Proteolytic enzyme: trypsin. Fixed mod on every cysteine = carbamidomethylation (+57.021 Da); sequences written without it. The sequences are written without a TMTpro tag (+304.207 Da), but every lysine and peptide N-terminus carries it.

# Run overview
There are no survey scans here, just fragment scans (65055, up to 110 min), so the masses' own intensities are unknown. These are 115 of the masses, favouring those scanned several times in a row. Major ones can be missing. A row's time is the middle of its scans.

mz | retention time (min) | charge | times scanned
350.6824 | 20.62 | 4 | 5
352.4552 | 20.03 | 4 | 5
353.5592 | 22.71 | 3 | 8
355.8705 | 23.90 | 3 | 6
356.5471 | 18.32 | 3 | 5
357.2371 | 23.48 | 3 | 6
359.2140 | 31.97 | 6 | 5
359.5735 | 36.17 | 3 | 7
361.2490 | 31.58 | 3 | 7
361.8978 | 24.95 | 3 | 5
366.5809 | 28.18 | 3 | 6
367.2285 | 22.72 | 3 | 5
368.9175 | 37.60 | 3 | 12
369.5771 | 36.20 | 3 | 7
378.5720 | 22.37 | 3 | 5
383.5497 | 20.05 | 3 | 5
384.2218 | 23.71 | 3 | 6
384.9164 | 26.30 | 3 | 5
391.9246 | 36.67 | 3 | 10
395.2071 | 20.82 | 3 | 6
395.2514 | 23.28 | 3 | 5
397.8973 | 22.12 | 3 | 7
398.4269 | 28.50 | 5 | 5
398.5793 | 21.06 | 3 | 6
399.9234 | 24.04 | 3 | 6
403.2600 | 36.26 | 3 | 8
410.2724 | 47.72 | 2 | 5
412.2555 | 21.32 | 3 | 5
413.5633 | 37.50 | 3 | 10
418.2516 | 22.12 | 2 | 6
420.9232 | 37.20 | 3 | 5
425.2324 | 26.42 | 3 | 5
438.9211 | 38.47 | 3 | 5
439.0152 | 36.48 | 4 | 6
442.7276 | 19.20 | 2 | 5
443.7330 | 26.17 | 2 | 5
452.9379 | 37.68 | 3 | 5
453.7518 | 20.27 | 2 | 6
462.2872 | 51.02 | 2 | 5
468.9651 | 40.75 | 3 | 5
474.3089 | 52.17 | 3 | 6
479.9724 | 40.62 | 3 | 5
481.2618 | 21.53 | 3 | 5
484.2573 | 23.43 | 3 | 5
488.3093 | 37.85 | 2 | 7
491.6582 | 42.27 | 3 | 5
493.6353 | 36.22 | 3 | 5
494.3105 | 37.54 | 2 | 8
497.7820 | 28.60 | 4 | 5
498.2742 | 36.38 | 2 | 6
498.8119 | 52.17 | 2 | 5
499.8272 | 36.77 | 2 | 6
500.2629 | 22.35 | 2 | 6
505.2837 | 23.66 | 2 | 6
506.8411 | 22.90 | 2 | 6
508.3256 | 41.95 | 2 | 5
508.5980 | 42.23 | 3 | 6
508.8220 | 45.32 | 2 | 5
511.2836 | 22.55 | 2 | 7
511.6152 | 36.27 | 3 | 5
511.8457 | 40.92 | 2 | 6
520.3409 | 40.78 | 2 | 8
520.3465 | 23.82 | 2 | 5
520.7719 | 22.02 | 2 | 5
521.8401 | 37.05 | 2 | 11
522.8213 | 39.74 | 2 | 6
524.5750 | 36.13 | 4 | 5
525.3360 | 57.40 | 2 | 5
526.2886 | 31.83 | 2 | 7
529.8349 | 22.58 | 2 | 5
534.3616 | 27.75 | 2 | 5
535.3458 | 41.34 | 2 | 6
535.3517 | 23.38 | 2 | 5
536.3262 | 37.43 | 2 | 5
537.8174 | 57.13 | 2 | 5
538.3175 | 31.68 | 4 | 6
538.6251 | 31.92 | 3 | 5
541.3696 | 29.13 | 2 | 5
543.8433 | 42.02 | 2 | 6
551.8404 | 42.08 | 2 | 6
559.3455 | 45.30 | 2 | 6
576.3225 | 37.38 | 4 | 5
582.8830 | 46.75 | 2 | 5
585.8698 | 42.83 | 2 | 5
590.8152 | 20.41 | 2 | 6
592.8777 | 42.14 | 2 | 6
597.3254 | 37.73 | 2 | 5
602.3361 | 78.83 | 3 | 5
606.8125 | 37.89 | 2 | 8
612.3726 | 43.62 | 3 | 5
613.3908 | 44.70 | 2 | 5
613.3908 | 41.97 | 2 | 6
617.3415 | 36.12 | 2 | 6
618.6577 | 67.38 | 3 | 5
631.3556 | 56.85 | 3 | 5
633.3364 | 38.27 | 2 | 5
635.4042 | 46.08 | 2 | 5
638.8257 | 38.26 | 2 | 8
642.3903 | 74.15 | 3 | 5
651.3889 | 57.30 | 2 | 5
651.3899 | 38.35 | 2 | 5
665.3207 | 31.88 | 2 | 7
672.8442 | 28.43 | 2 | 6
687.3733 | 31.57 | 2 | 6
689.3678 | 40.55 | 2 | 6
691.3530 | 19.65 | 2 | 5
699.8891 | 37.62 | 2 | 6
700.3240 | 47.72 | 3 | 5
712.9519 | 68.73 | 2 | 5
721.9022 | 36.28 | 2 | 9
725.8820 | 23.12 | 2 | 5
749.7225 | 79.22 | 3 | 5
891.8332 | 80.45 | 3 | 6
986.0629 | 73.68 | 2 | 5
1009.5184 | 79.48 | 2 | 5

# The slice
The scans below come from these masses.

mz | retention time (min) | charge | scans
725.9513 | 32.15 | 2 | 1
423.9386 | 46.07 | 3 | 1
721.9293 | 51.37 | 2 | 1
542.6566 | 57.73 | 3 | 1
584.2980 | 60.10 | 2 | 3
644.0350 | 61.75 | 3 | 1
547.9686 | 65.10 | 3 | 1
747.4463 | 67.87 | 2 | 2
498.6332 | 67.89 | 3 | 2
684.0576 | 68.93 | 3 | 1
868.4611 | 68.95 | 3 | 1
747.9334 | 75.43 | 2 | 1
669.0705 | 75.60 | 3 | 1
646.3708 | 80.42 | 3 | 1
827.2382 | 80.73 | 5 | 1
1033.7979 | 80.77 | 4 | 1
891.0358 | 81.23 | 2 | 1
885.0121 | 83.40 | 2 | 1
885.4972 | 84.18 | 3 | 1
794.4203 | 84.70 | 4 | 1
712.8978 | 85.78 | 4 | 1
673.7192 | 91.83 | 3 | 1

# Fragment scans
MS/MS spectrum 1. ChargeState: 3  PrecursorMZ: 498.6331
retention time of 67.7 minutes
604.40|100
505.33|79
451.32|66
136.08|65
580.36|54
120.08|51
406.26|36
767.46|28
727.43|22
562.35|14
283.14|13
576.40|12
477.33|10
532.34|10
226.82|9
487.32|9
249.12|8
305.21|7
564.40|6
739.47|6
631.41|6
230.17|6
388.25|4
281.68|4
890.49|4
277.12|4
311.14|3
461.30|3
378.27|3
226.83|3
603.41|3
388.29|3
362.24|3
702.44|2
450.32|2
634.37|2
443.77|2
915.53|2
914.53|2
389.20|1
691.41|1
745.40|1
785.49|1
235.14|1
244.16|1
Assignment: TVVYFEK
Certainty: 0.99
What each peak is: 604.40 (b3), 505.33 (b2), 451.32 (y1), 136.08 (immonium Y), 580.36 (y2), 120.08 (immonium F), 406.26 (b1), 767.46 (b4), 727.43 (y3), 562.35 (y2-H2O), 283.14 (internal-YF-CO), 576.40 (a3), 477.33 (a2), 487.32 (b2-H2O), 249.12 (internal-FE-CO), 305.21 (intact tag), 739.47 (a4), 281.68 (y2-H2O++), 890.49 (y4), 277.12 (internal-FE), 311.14 (internal-YF), 378.27 (a1), 915.53 (b5 13C), 914.53 (b5)

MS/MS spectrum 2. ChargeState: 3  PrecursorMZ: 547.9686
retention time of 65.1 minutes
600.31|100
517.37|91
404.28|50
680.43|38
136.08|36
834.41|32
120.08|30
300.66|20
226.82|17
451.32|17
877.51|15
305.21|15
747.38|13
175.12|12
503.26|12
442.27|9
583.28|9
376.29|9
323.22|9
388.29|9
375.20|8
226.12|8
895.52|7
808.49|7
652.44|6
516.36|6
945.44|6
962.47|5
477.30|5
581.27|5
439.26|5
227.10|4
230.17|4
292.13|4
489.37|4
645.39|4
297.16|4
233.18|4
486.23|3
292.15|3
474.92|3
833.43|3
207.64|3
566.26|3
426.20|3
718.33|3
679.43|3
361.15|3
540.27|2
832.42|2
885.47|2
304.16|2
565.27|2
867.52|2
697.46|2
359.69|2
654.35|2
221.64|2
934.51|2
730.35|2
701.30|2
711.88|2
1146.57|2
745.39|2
Assignment: VLYQSFPQAER
Certainty: 0.99
What each peak is: 600.31 (y5), 517.37 (b2), 404.28 (b1), 680.43 (b3), 136.08 (immonium Y), 834.41 (y7), 120.08 (immonium F), 300.66 (y5++), 877.51 (b5-H2O), 305.21 (intact tag), 747.38 (y6), 175.12 (y1), 503.26 (y4), 583.28 (y5-NH3), 376.29 (a1), 375.20 (y3), 226.12 (internal-PQ), 895.52 (b5), 808.49 (b4), 652.44 (a3), 945.44 (y8-NH3), 962.47 (y8), 292.13 (internal-YQ), 489.37 (a2), 297.16 (internal-PQA), 486.23 (y4-NH3), 292.15 (y5-NH3++), 426.20 (internal-PQAE), 304.16 (y2), 867.52 (a5), 730.35 (y6-NH3)

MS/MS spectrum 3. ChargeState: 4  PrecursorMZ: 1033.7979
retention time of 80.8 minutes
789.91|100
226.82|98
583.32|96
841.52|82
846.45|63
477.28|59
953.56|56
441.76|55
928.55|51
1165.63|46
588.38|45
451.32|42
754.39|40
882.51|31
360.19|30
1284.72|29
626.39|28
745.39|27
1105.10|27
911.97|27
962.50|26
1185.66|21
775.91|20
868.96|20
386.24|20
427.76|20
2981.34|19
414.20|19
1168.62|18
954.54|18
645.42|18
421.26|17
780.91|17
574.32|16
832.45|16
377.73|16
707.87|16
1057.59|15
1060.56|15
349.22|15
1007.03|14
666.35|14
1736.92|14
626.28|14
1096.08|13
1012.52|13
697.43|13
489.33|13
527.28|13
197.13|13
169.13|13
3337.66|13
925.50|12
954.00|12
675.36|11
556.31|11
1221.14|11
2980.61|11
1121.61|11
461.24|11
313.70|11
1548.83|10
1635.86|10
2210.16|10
Assignment: AIHAGQAPDPSTGAIMTPVYLTSTYVQESPGVHK
Certainty: 0.99
What each peak is: 789.91 (b14++), 583.32 (b9++), 841.52 (y5), 846.45 (b15++), 477.28 (b7++), 953.56 (b7), 441.76 (b6++), 928.55 (y6), 1165.63 (b9), 588.38 (y2), 451.32 (y1), 754.39 (b13++), 882.51 (b6), 360.19 (internal-PVY), 1284.72 (y9), 626.39 (b3), 745.39 (b13-H2O++), 1105.10 (y17++), 911.97 (b16++), 962.50 (b17++), 1185.66 (y8), 868.96 (y13++), 414.20 (internal-PSTGA), 1168.62 (y8-NH3), 421.26 (y5++), 780.91 (b14-H2O++), 574.32 (internal-PVYLT), 377.73 (b5++), 1057.59 (y7), 1060.56 (b19++), 349.22 (b4++), 1007.03 (y15++), 666.35 (b11-H2O++), 1736.92 (y13), 1096.08 (y17-H2O++), 697.43 (b4), 489.33 (b2), 527.28 (internal-PSTGAI), 197.13 (internal-PV), 169.13 (internal-PV-CO), 925.50 (y14++), 675.36 (b11++), 1221.14 (y19++), 461.24 (internal-TPVY), 313.70 (b3++), 1548.83 (y11), 1635.86 (y12)

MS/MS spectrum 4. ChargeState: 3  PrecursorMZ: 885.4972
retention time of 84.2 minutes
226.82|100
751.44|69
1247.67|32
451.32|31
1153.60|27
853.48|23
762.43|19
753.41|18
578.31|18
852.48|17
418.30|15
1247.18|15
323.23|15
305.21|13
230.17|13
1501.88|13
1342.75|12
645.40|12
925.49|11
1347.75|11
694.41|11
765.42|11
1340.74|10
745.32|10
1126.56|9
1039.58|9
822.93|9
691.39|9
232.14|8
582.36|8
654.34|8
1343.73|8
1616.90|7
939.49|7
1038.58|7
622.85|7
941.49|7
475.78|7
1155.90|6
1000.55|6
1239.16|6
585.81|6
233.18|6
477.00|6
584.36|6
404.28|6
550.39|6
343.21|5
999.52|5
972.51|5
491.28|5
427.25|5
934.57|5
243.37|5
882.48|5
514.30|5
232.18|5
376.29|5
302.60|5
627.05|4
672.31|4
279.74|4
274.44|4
Assignment: TGDLAYIDPDKNLWIVGR
Certainty: 0.90
What each peak is: 751.44 (y10++), 1153.60 (b8), 762.43 (b5), 578.31 (b3), 305.21 (intact tag), 1501.88 (y10), 645.40 (y8++), 925.49 (b6), 691.39 (b4), 232.14 (y2), 1616.90 (y11), 1038.58 (b7)
Further peaks fit a co-eluting peptide: ADYVVFNGSVGSLVGDNAMK (3+), giving 451.32 (y1), 491.28 (b2), 582.36 (y2), 654.34 (b3), 753.41 (b4), 852.48 (b5), 939.49 (y6)

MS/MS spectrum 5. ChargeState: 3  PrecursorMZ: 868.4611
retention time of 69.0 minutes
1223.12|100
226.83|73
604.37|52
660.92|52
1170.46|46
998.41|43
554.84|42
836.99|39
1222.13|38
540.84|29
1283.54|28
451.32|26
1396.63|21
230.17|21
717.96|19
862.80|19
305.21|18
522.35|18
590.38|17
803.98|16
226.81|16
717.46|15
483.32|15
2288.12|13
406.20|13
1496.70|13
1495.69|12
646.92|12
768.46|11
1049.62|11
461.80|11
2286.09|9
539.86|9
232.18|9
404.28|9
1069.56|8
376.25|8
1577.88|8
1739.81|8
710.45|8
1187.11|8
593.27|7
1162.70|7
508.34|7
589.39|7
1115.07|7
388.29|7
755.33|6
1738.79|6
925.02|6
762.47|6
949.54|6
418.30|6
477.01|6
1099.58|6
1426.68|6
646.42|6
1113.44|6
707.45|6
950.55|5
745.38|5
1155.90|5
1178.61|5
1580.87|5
Assignment: AGKGWVIIGDENYGEGSSR
Certainty: 0.99
What each peak is: 604.37 (b6++), 660.92 (b7++), 1170.46 (y11), 998.41 (y9), 554.84 (b5++), 1283.54 (y12), 1396.63 (y13), 717.96 (b8++ 13C), 305.21 (intact tag), 717.46 (b8++), 406.20 (y4), 1496.70 (y14 13C), 1495.69 (y14), 461.80 (b4++), 376.25 (b1), 755.33 (y7), 1738.79 (y16), 925.02 (b12++), 1099.58 (b15++), 1113.44 (y10)

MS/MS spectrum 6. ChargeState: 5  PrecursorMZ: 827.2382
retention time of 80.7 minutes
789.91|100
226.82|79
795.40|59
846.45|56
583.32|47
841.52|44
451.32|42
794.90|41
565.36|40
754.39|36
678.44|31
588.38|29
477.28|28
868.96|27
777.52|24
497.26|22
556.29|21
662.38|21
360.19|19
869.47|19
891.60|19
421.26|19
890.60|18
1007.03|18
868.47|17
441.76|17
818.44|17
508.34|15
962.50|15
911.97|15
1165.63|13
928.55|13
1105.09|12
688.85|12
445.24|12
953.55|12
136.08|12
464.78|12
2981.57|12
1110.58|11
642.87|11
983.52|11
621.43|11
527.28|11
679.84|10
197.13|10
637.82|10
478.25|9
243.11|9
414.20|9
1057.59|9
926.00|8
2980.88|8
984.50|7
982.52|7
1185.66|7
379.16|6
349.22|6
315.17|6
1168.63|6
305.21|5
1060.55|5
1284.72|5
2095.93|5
Same neutral mass as scan 3, in a different charge state and at about the same time. Shared peaks include scan 3's y5++, y6, y7, y8, y9, y13++, y15++ and y17++.
Assignment: AIHAGQAPDPSTGAIMTPVYLTSTYVQESPGVHK
Certainty: 0.99
What each peak is: 789.91 (b14++), 846.45 (b15++), 583.32 (b9++), 841.52 (y5), 451.32 (y1), 754.39 (b13++), 588.38 (y2), 477.28 (b7++), 868.96 (y13++), 360.19 (internal-PVY), 421.26 (y5++), 1007.03 (y15++), 441.76 (b6++), 818.44 (y12++), 962.50 (b17++), 911.97 (b16++), 1165.63 (b9), 928.55 (y6), 1105.09 (y17++), 953.55 (b7), 136.08 (immonium Y), 464.78 (y6++), 642.87 (y9++), 527.28 (internal-PSTGAI), 197.13 (internal-PV), 414.20 (internal-PSTGA), 1057.59 (y7), 1185.66 (y8), 349.22 (b4++), 1168.63 (y8-NH3), 305.21 (intact tag), 1060.55 (b19++), 1284.72 (y9)
Further peaks fit a co-eluting peptide: GETYLNQYTNVIVINK (3+), giving 565.36 (y2), 678.44 (y3), 777.52 (y4), 868.47 (b5), 890.60 (y5), 982.52 (b6), 1110.58 (b7)

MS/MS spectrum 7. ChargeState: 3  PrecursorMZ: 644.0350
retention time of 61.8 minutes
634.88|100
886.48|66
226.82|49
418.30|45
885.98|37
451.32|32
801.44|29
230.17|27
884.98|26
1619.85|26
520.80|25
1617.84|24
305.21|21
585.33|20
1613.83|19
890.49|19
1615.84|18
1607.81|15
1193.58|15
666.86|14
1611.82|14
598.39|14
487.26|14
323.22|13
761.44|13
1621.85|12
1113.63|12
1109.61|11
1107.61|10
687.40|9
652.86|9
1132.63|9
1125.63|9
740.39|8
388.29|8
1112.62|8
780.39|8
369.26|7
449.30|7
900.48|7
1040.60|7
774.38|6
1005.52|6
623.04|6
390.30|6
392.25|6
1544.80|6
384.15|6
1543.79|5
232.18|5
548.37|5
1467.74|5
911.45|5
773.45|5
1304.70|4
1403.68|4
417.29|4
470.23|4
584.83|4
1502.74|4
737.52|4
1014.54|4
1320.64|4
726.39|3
Assignment: KGMDEYFK
Certainty: 0.99
What each peak is: 451.32 (y1), 520.80 (b4++), 305.21 (intact tag), 585.33 (b5++), 890.49 (y4), 1193.58 (y7), 666.86 (b6++), 598.39 (y2), 761.44 (y3), 740.39 (b7++), 369.26 (b1++), 1040.60 (b4), 1005.52 (y5), 737.52 (b1)

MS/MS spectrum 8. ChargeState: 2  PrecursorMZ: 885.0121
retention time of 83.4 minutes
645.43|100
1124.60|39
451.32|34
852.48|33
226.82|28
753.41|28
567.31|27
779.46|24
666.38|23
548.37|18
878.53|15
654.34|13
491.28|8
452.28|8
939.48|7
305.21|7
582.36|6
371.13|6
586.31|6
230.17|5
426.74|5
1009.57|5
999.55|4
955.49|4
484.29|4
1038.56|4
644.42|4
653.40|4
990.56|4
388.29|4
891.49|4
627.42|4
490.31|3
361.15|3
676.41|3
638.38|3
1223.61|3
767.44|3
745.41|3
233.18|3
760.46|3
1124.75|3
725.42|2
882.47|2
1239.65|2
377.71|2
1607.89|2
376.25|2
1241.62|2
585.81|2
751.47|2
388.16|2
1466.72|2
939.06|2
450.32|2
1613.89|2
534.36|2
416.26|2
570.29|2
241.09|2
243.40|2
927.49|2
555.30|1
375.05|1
Assignment: FDVIVMDPPK
Certainty: 0.99
What each peak is: 645.43 (y3), 1124.60 (b7), 451.32 (y1), 567.31 (b2), 779.46 (b4), 666.38 (b3), 548.37 (y2), 878.53 (b5), 452.28 (b1), 305.21 (intact tag), 1009.57 (b6), 990.56 (y6), 891.49 (y5), 627.42 (y3-H2O), 638.38 (a3), 760.46 (y4), 751.47 (a4)
Further peaks fit a co-eluting peptide: ADYVVFNGSVGSLVGDNAMK (3+), giving 491.28 (b2), 582.36 (y2), 653.40 (y3), 654.34 (b3), 753.41 (b4), 767.44 (y4), 852.48 (b5), 882.47 (y5), 939.48 (y6), 999.55 (b6), 1038.56 (y7)

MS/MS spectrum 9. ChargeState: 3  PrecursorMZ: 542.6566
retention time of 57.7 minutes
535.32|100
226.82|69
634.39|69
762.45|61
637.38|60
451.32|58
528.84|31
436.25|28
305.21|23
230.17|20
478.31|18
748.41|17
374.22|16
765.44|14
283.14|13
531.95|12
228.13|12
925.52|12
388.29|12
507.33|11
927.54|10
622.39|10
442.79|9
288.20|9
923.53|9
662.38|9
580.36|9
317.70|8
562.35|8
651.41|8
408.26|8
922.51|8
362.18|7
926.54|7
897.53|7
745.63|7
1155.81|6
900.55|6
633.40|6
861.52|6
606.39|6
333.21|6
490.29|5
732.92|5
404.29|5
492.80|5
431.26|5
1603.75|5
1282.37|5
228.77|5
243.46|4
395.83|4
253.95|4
Assignment: MVVQVQGEK
Certainty: 0.99
What each peak is: 535.32 (b2), 634.39 (b3), 762.45 (b4), 637.38 (y3), 451.32 (y1), 436.25 (b1), 305.21 (intact tag), 748.41 (y4-NH3), 374.22 (y4-H2O++), 765.44 (y4), 228.13 (internal-VQ), 507.33 (a2), 580.36 (y2), 562.35 (y2-H2O), 408.26 (a1), 861.52 (b5), 606.39 (a3)

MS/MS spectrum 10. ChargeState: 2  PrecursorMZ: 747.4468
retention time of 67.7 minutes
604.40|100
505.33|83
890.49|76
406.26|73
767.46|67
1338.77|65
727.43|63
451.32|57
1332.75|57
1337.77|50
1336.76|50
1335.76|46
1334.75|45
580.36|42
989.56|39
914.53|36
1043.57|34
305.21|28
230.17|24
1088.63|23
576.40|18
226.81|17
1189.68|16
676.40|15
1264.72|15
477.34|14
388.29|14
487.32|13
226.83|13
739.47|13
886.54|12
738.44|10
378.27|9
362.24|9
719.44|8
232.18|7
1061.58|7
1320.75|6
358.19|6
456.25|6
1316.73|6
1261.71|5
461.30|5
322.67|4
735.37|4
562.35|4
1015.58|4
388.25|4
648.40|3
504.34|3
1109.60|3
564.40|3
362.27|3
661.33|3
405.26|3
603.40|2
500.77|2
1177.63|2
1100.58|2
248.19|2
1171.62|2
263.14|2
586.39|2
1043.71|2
Same neutral mass as scan 1, at another charge and at about the same time. The peaks in common include scan 1's b2, b3, b4, b5, y1, y2, y3 and y4.
Assignment: TVVYFEK
Certainty: 0.99
What each peak is: 604.40 (b3), 505.33 (b2), 890.49 (y4), 406.26 (b1), 767.46 (b4), 727.43 (y3), 451.32 (y1), 580.36 (y2), 989.56 (y5), 914.53 (b5), 1043.57 (b6), 305.21 (intact tag), 1088.63 (y6), 576.40 (a3), 477.34 (a2), 487.32 (b2-H2O), 739.47 (a4), 886.54 (a5), 738.44 (parent-H2O++), 378.27 (a1), 562.35 (y2-H2O), 1015.58 (a6), 263.14 (internal-VY), 586.39 (b3-H2O)

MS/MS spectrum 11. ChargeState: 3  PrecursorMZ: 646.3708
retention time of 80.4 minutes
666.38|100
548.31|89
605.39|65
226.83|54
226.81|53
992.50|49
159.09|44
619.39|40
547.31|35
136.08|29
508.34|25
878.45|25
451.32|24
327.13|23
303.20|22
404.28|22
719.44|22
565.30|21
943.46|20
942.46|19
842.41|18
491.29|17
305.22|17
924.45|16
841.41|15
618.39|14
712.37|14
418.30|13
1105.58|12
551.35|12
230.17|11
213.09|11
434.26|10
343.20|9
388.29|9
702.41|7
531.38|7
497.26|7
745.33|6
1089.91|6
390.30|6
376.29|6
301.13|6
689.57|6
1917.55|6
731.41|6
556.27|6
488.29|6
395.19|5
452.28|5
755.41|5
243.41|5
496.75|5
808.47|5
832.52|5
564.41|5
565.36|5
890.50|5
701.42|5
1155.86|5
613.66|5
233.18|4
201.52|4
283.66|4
Assignment: VFDPDNIINPGK
Certainty: 0.99
What each peak is: 666.38 (b3), 605.39 (y3), 992.50 (b6), 508.34 (y2), 878.45 (b5), 451.32 (y1), 327.13 (internal-PDN), 303.20 (y3++), 404.28 (b1), 719.44 (y4), 305.22 (intact tag), 1105.58 (b7), 551.35 (b2), 702.41 (y4-NH3), 376.29 (a1), 832.52 (y5)

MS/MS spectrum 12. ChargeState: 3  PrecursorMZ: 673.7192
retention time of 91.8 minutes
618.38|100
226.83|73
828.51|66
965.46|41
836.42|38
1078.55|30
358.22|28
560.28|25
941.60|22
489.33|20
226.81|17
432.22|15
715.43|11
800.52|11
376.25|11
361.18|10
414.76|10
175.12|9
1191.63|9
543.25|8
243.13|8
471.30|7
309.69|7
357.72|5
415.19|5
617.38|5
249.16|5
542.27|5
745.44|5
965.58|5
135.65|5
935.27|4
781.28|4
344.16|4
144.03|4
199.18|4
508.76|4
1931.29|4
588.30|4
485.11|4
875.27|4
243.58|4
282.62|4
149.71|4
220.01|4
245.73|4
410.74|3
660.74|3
Assignment: AIEPLLLEYLQAGER
Certainty: 0.99
What each peak is: 618.38 (b3), 828.51 (b5), 965.46 (y8), 836.42 (y7), 1078.55 (y9), 560.28 (y5), 941.60 (b6), 489.33 (b2), 432.22 (y4), 715.43 (b4), 800.52 (a5), 376.25 (b1), 361.18 (y3), 175.12 (y1), 1191.63 (y10), 543.25 (y5-NH3), 243.13 (internal-IE), 415.19 (y4-NH3), 542.27 (y5-H2O), 344.16 (y3-NH3)

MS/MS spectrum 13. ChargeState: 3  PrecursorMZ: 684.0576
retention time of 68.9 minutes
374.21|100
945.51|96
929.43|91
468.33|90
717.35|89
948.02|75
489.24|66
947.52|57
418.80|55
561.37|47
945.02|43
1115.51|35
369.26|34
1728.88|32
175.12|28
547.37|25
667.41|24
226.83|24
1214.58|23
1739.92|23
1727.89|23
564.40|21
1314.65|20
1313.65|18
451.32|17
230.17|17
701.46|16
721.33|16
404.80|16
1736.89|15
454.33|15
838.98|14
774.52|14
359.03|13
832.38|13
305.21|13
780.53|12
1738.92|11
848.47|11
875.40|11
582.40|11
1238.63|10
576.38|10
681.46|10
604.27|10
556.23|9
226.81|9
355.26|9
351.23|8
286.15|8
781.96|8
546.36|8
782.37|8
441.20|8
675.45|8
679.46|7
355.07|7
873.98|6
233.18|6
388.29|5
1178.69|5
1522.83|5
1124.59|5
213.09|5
Assignment: KVVWPDLDDAQR
Certainty: 0.99
What each peak is: 374.21 (y3), 929.43 (y8), 468.33 (b3++), 717.35 (y6), 489.24 (y4), 418.80 (b2++), 561.37 (b4++), 1115.51 (y9), 369.26 (b1++), 175.12 (y1), 667.41 (b6++), 1214.58 (y10), 1314.65 (y11 13C), 1313.65 (y11), 838.98 (b9++), 832.38 (y7), 305.21 (intact tag), 604.27 (y5), 556.23 (internal-PDLDD), 286.15 (y2-NH3), 441.20 (internal-PDLD), 213.09 (internal-PD)

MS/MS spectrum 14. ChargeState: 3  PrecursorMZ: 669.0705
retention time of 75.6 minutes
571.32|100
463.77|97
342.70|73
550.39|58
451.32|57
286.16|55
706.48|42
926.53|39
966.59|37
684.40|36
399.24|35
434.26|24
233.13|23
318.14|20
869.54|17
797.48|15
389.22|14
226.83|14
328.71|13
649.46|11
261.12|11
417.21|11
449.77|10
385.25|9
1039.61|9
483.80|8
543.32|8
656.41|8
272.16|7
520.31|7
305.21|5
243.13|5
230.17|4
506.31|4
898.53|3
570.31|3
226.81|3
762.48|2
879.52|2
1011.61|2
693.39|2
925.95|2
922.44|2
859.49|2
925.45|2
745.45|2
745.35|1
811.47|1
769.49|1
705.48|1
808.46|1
Assignment: EHIIEIPYGVVK
Certainty: 0.99
What each peak is: 571.32 (b2), 463.77 (b5++), 342.70 (b3++), 550.39 (y2), 451.32 (y1), 286.16 (b2++), 706.48 (y4), 926.53 (b5), 966.59 (y6), 684.40 (b3), 399.24 (b4++), 434.26 (b1), 233.13 (internal-PY-CO), 318.14 (internal-PYG), 869.54 (y5), 797.48 (b4), 649.46 (y3), 261.12 (internal-PY), 417.21 (internal-PYGV), 1039.61 (b6), 483.80 (y6++), 543.32 (a2), 656.41 (a3), 520.31 (b6++), 305.21 (intact tag), 243.13 (internal-IE), 898.53 (a5), 1011.61 (a6), 769.49 (a4)

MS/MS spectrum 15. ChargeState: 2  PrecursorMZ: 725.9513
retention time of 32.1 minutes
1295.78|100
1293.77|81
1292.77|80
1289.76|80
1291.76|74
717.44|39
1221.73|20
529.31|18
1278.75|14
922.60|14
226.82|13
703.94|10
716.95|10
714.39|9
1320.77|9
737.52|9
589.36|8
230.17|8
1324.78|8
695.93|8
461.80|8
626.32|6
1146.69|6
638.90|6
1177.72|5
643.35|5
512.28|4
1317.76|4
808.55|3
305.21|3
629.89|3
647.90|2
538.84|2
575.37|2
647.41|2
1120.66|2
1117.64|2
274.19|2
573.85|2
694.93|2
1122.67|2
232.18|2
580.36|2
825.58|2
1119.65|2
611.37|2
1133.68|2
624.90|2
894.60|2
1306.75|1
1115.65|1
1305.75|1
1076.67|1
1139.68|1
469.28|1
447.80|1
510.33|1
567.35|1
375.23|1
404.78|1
Assignment: KANPGTVR
Certainty: 0.99
What each peak is: 717.44 (parent-NH3++), 529.31 (y5), 922.60 (b3), 716.95 (parent-H2O++), 714.39 (y7), 737.52 (b1), 589.36 (b6++), 626.32 (y6-NH3), 638.90 (b7++), 1177.72 (b6), 643.35 (y6), 512.28 (y5-NH3), 808.55 (b2), 305.21 (intact tag), 629.89 (b7-H2O++), 538.84 (b5++), 274.19 (y2), 580.36 (b6-H2O++), 894.60 (a3), 1076.67 (b5), 510.33 (b4++), 375.23 (y3)

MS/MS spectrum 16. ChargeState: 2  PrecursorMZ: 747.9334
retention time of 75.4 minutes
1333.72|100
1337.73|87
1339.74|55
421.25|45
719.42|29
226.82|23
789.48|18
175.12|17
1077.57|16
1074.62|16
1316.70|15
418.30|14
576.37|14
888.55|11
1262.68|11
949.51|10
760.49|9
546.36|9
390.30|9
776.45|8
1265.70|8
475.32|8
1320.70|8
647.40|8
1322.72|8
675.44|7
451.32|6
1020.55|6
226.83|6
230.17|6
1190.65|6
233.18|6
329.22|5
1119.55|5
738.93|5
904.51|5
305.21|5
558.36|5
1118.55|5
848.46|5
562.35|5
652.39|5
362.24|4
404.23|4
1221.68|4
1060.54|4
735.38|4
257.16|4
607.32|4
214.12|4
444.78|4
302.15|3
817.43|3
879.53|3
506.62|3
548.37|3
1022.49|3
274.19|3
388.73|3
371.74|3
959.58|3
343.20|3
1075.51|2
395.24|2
Assignment: LQTLQADFVR
Certainty: 0.99
What each peak is: 421.25 (y3), 175.12 (y1), 1077.57 (y9), 1074.62 (b7), 418.30 (b1), 888.55 (b5), 949.51 (y8), 760.49 (b4), 546.36 (b2), 390.30 (a1), 647.40 (b3), 738.93 (parent-H2O++), 305.21 (intact tag), 848.46 (y7), 404.23 (y3-NH3), 1221.68 (b8), 1060.54 (y9-NH3), 735.38 (y6), 257.16 (y2-NH3), 607.32 (y5), 274.19 (y2), 959.58 (b6), 343.20 (internal-QTL)

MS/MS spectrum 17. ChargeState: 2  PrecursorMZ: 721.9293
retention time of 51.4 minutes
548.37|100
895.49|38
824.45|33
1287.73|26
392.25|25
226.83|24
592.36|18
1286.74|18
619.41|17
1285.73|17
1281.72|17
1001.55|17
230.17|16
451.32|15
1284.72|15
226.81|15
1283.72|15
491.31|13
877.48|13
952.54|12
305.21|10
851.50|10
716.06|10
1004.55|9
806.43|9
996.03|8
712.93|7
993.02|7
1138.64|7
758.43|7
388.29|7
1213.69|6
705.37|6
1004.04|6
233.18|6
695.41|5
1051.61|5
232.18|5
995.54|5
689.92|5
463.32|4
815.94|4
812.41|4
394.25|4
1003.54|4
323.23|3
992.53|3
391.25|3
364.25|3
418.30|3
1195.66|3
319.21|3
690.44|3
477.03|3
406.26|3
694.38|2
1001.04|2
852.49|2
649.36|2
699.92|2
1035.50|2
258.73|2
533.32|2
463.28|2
Assignment: SVTMTAPK
Certainty: 0.99
What each peak is: 548.37 (y2), 895.49 (b6), 824.45 (b5), 392.25 (b1), 592.36 (b3), 619.41 (y3), 451.32 (y1), 491.31 (b2), 877.48 (b6-H2O), 952.54 (y6), 305.21 (intact tag), 851.50 (y5), 806.43 (b5-H2O), 712.93 (parent-H2O++), 1051.61 (y7), 463.32 (a2), 992.53 (b7), 364.25 (a1)

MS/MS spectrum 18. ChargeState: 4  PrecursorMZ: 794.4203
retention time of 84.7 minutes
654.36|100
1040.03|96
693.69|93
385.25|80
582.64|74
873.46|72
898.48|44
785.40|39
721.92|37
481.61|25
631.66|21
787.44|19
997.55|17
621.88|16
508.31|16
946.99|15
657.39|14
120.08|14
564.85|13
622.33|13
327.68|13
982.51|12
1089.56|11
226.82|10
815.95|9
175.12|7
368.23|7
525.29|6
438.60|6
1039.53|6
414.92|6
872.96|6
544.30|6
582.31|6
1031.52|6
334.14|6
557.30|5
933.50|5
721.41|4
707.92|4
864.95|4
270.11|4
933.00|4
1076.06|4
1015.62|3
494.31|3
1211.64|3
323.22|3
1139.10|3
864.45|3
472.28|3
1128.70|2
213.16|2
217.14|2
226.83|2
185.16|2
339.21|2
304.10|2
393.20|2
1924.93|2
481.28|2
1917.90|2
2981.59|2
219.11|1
Assignment: no confident match

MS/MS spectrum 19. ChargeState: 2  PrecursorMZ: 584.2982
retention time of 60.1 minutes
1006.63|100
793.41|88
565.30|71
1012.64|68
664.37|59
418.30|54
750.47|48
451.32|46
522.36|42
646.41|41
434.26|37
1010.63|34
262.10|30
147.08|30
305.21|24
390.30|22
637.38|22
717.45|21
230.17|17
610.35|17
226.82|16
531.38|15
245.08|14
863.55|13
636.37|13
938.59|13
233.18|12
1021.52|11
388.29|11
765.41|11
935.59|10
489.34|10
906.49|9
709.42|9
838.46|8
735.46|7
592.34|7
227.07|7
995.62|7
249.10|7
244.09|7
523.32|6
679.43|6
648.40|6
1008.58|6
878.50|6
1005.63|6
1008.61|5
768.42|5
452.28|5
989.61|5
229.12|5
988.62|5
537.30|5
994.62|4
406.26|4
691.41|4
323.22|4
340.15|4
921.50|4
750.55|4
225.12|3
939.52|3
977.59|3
Assignment: EMVELDQ
Certainty: 0.99
What each peak is: 793.41 (b4), 565.30 (b2), 664.37 (b3), 434.26 (b1), 262.10 (y2), 147.08 (y1), 305.21 (intact tag), 245.08 (y2-NH3), 636.37 (a3), 1021.52 (b6), 765.41 (a4), 906.49 (b5), 244.09 (y2-H2O), 878.50 (a5), 537.30 (a2), 406.26 (a1)

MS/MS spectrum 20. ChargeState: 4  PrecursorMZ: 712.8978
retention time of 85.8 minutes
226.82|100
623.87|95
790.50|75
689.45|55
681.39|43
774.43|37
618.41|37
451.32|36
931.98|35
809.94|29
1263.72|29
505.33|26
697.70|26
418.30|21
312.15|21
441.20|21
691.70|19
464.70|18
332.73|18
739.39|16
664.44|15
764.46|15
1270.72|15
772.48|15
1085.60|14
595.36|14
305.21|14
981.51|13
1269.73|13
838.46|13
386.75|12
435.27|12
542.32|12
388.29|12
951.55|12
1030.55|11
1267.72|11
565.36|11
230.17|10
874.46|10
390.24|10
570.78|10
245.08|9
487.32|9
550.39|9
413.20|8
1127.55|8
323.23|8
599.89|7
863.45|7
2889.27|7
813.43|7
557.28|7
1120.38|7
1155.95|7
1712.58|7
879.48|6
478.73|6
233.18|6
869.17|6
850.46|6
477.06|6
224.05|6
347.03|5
Assignment: LSLATPVDEAWDGPLSLN[+0.9840]GKR
Certainty: 0.98
What each peak is: 623.87 (y9++), 790.50 (b5), 689.45 (b4), 681.39 (y10++), 774.43 (y11++), 618.41 (b3), 931.98 (y14++), 809.94 (y12++), 505.33 (b2), 418.30 (b1), 312.15 (internal-PVD), 441.20 (internal-PVDE), 332.73 (y3++), 664.44 (y3), 772.48 (b5-H2O), 595.36 (y8++), 305.21 (intact tag), 981.51 (y15++), 390.24 (y4++), 245.08 (internal-DE), 487.32 (b2-H2O), 413.20 (internal-TPVD)

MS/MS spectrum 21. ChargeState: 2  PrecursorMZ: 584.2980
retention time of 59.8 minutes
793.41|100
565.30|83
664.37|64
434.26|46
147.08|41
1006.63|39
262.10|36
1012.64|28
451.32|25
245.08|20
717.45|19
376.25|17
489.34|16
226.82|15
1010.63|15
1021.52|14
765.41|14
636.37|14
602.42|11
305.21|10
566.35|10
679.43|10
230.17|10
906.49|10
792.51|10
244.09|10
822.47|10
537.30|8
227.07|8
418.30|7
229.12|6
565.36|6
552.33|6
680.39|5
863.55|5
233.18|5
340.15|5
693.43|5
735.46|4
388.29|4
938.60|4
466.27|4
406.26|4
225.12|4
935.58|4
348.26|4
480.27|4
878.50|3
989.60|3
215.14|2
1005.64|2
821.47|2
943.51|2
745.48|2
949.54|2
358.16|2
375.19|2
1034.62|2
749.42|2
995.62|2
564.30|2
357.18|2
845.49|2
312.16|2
The same precursor as scan 19 and at about the same time. Shared peaks include that scan's b1, b2, b3, b4, b5, b6, y1 and y2.
Assignment: EMVELDQ
Certainty: 0.99
What each peak is: 793.41 (b4), 565.30 (b2), 664.37 (b3), 434.26 (b1), 147.08 (y1), 262.10 (y2), 245.08 (y2-NH3), 1021.52 (b6), 765.41 (a4), 636.37 (a3), 305.21 (intact tag), 906.49 (b5), 244.09 (y2-H2O), 537.30 (a2), 229.12 (internal-VE), 406.26 (a1), 878.50 (a5), 358.16 (y3-NH3), 375.19 (y3), 357.18 (y3-H2O)

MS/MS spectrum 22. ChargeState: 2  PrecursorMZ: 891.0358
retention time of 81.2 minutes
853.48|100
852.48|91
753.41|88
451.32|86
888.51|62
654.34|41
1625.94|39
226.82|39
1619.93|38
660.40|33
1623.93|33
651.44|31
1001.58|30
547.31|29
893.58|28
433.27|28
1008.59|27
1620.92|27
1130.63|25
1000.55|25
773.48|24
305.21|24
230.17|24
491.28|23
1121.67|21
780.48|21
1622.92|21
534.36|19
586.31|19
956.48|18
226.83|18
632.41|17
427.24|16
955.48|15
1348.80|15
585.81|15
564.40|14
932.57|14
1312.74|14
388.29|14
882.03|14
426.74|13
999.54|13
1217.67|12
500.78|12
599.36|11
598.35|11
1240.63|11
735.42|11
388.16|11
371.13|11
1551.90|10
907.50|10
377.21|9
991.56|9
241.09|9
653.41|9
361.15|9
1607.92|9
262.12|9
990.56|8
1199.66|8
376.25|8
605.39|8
Assignment: QNLLDIESLK
Certainty: 0.99
What each peak is: 451.32 (y1), 888.51 (b5), 660.40 (b3), 651.44 (y3), 547.31 (b2), 433.27 (b1), 1008.59 (y6), 1130.63 (b7), 773.48 (b4), 305.21 (intact tag), 1121.67 (y7), 780.48 (y4), 632.41 (a3), 1348.80 (y9), 564.40 (y2), 1312.74 (b9-H2O), 882.03 (parent-H2O++), 1217.67 (b8), 991.56 (y6-NH3), 1199.66 (b8-H2O)
Further peaks fit a co-eluting peptide: ADYVVFNGSVGSLVGDNAM[+15.9949]K (3+), giving 491.28 (b2), 598.35 (y2), 654.34 (b3), 753.41 (b4), 852.48 (b5), 955.48 (y6), 999.54 (b6)

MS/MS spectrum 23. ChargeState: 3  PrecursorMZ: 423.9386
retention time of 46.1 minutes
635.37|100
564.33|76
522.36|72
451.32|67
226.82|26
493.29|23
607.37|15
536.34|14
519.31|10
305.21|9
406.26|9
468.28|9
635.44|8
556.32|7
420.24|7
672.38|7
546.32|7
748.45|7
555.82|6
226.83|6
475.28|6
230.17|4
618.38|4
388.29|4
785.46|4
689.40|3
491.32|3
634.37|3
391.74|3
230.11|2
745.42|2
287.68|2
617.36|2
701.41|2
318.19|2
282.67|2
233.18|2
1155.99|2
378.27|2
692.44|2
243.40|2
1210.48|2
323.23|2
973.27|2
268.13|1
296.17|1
Assignment: TSAALAK
Certainty: 0.98
What each peak is: 635.37 (b4), 564.33 (b3), 522.36 (y2), 451.32 (y1), 493.29 (b2), 607.37 (a4), 536.34 (a3), 305.21 (intact tag), 406.26 (b1), 635.44 (y3), 546.32 (b3-H2O), 748.45 (b5), 475.28 (b2-H2O), 230.11 (internal-SAA), 617.36 (b4-H2O), 378.27 (a1)

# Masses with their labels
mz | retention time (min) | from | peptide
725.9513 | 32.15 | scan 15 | KANPGTVR
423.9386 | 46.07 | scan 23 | TSAALAK
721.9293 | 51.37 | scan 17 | SVTMTAPK
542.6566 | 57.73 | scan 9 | MVVQVQGEK
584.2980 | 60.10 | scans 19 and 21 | EMVELDQ
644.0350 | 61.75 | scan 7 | KGMDEYFK
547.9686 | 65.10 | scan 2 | VLYQSFPQAER
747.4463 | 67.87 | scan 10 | TVVYFEK
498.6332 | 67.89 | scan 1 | TVVYFEK
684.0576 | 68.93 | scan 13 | KVVWPDLDDAQR
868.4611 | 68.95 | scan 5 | AGKGWVIIGDENYGEGSSR
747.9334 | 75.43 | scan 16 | LQTLQADFVR
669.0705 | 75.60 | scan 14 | EHIIEIPYGVVK
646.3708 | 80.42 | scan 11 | VFDPDNIINPGK
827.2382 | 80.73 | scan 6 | AIHAGQAPDPSTGAIMTPVYLTSTYVQESPGVHK
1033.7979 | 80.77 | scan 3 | AIHAGQAPDPSTGAIMTPVYLTSTYVQESPGVHK
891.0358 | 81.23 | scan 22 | QNLLDIESLK
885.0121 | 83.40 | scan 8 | FDVIVMDPPK
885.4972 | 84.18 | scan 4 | TGDLAYIDPDKNLWIVGR
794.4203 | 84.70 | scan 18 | not assigned
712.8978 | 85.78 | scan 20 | LSLATPVDEAWDGPLSLN[+0.9840]GKR
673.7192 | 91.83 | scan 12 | AIEPLLLEYLQAGER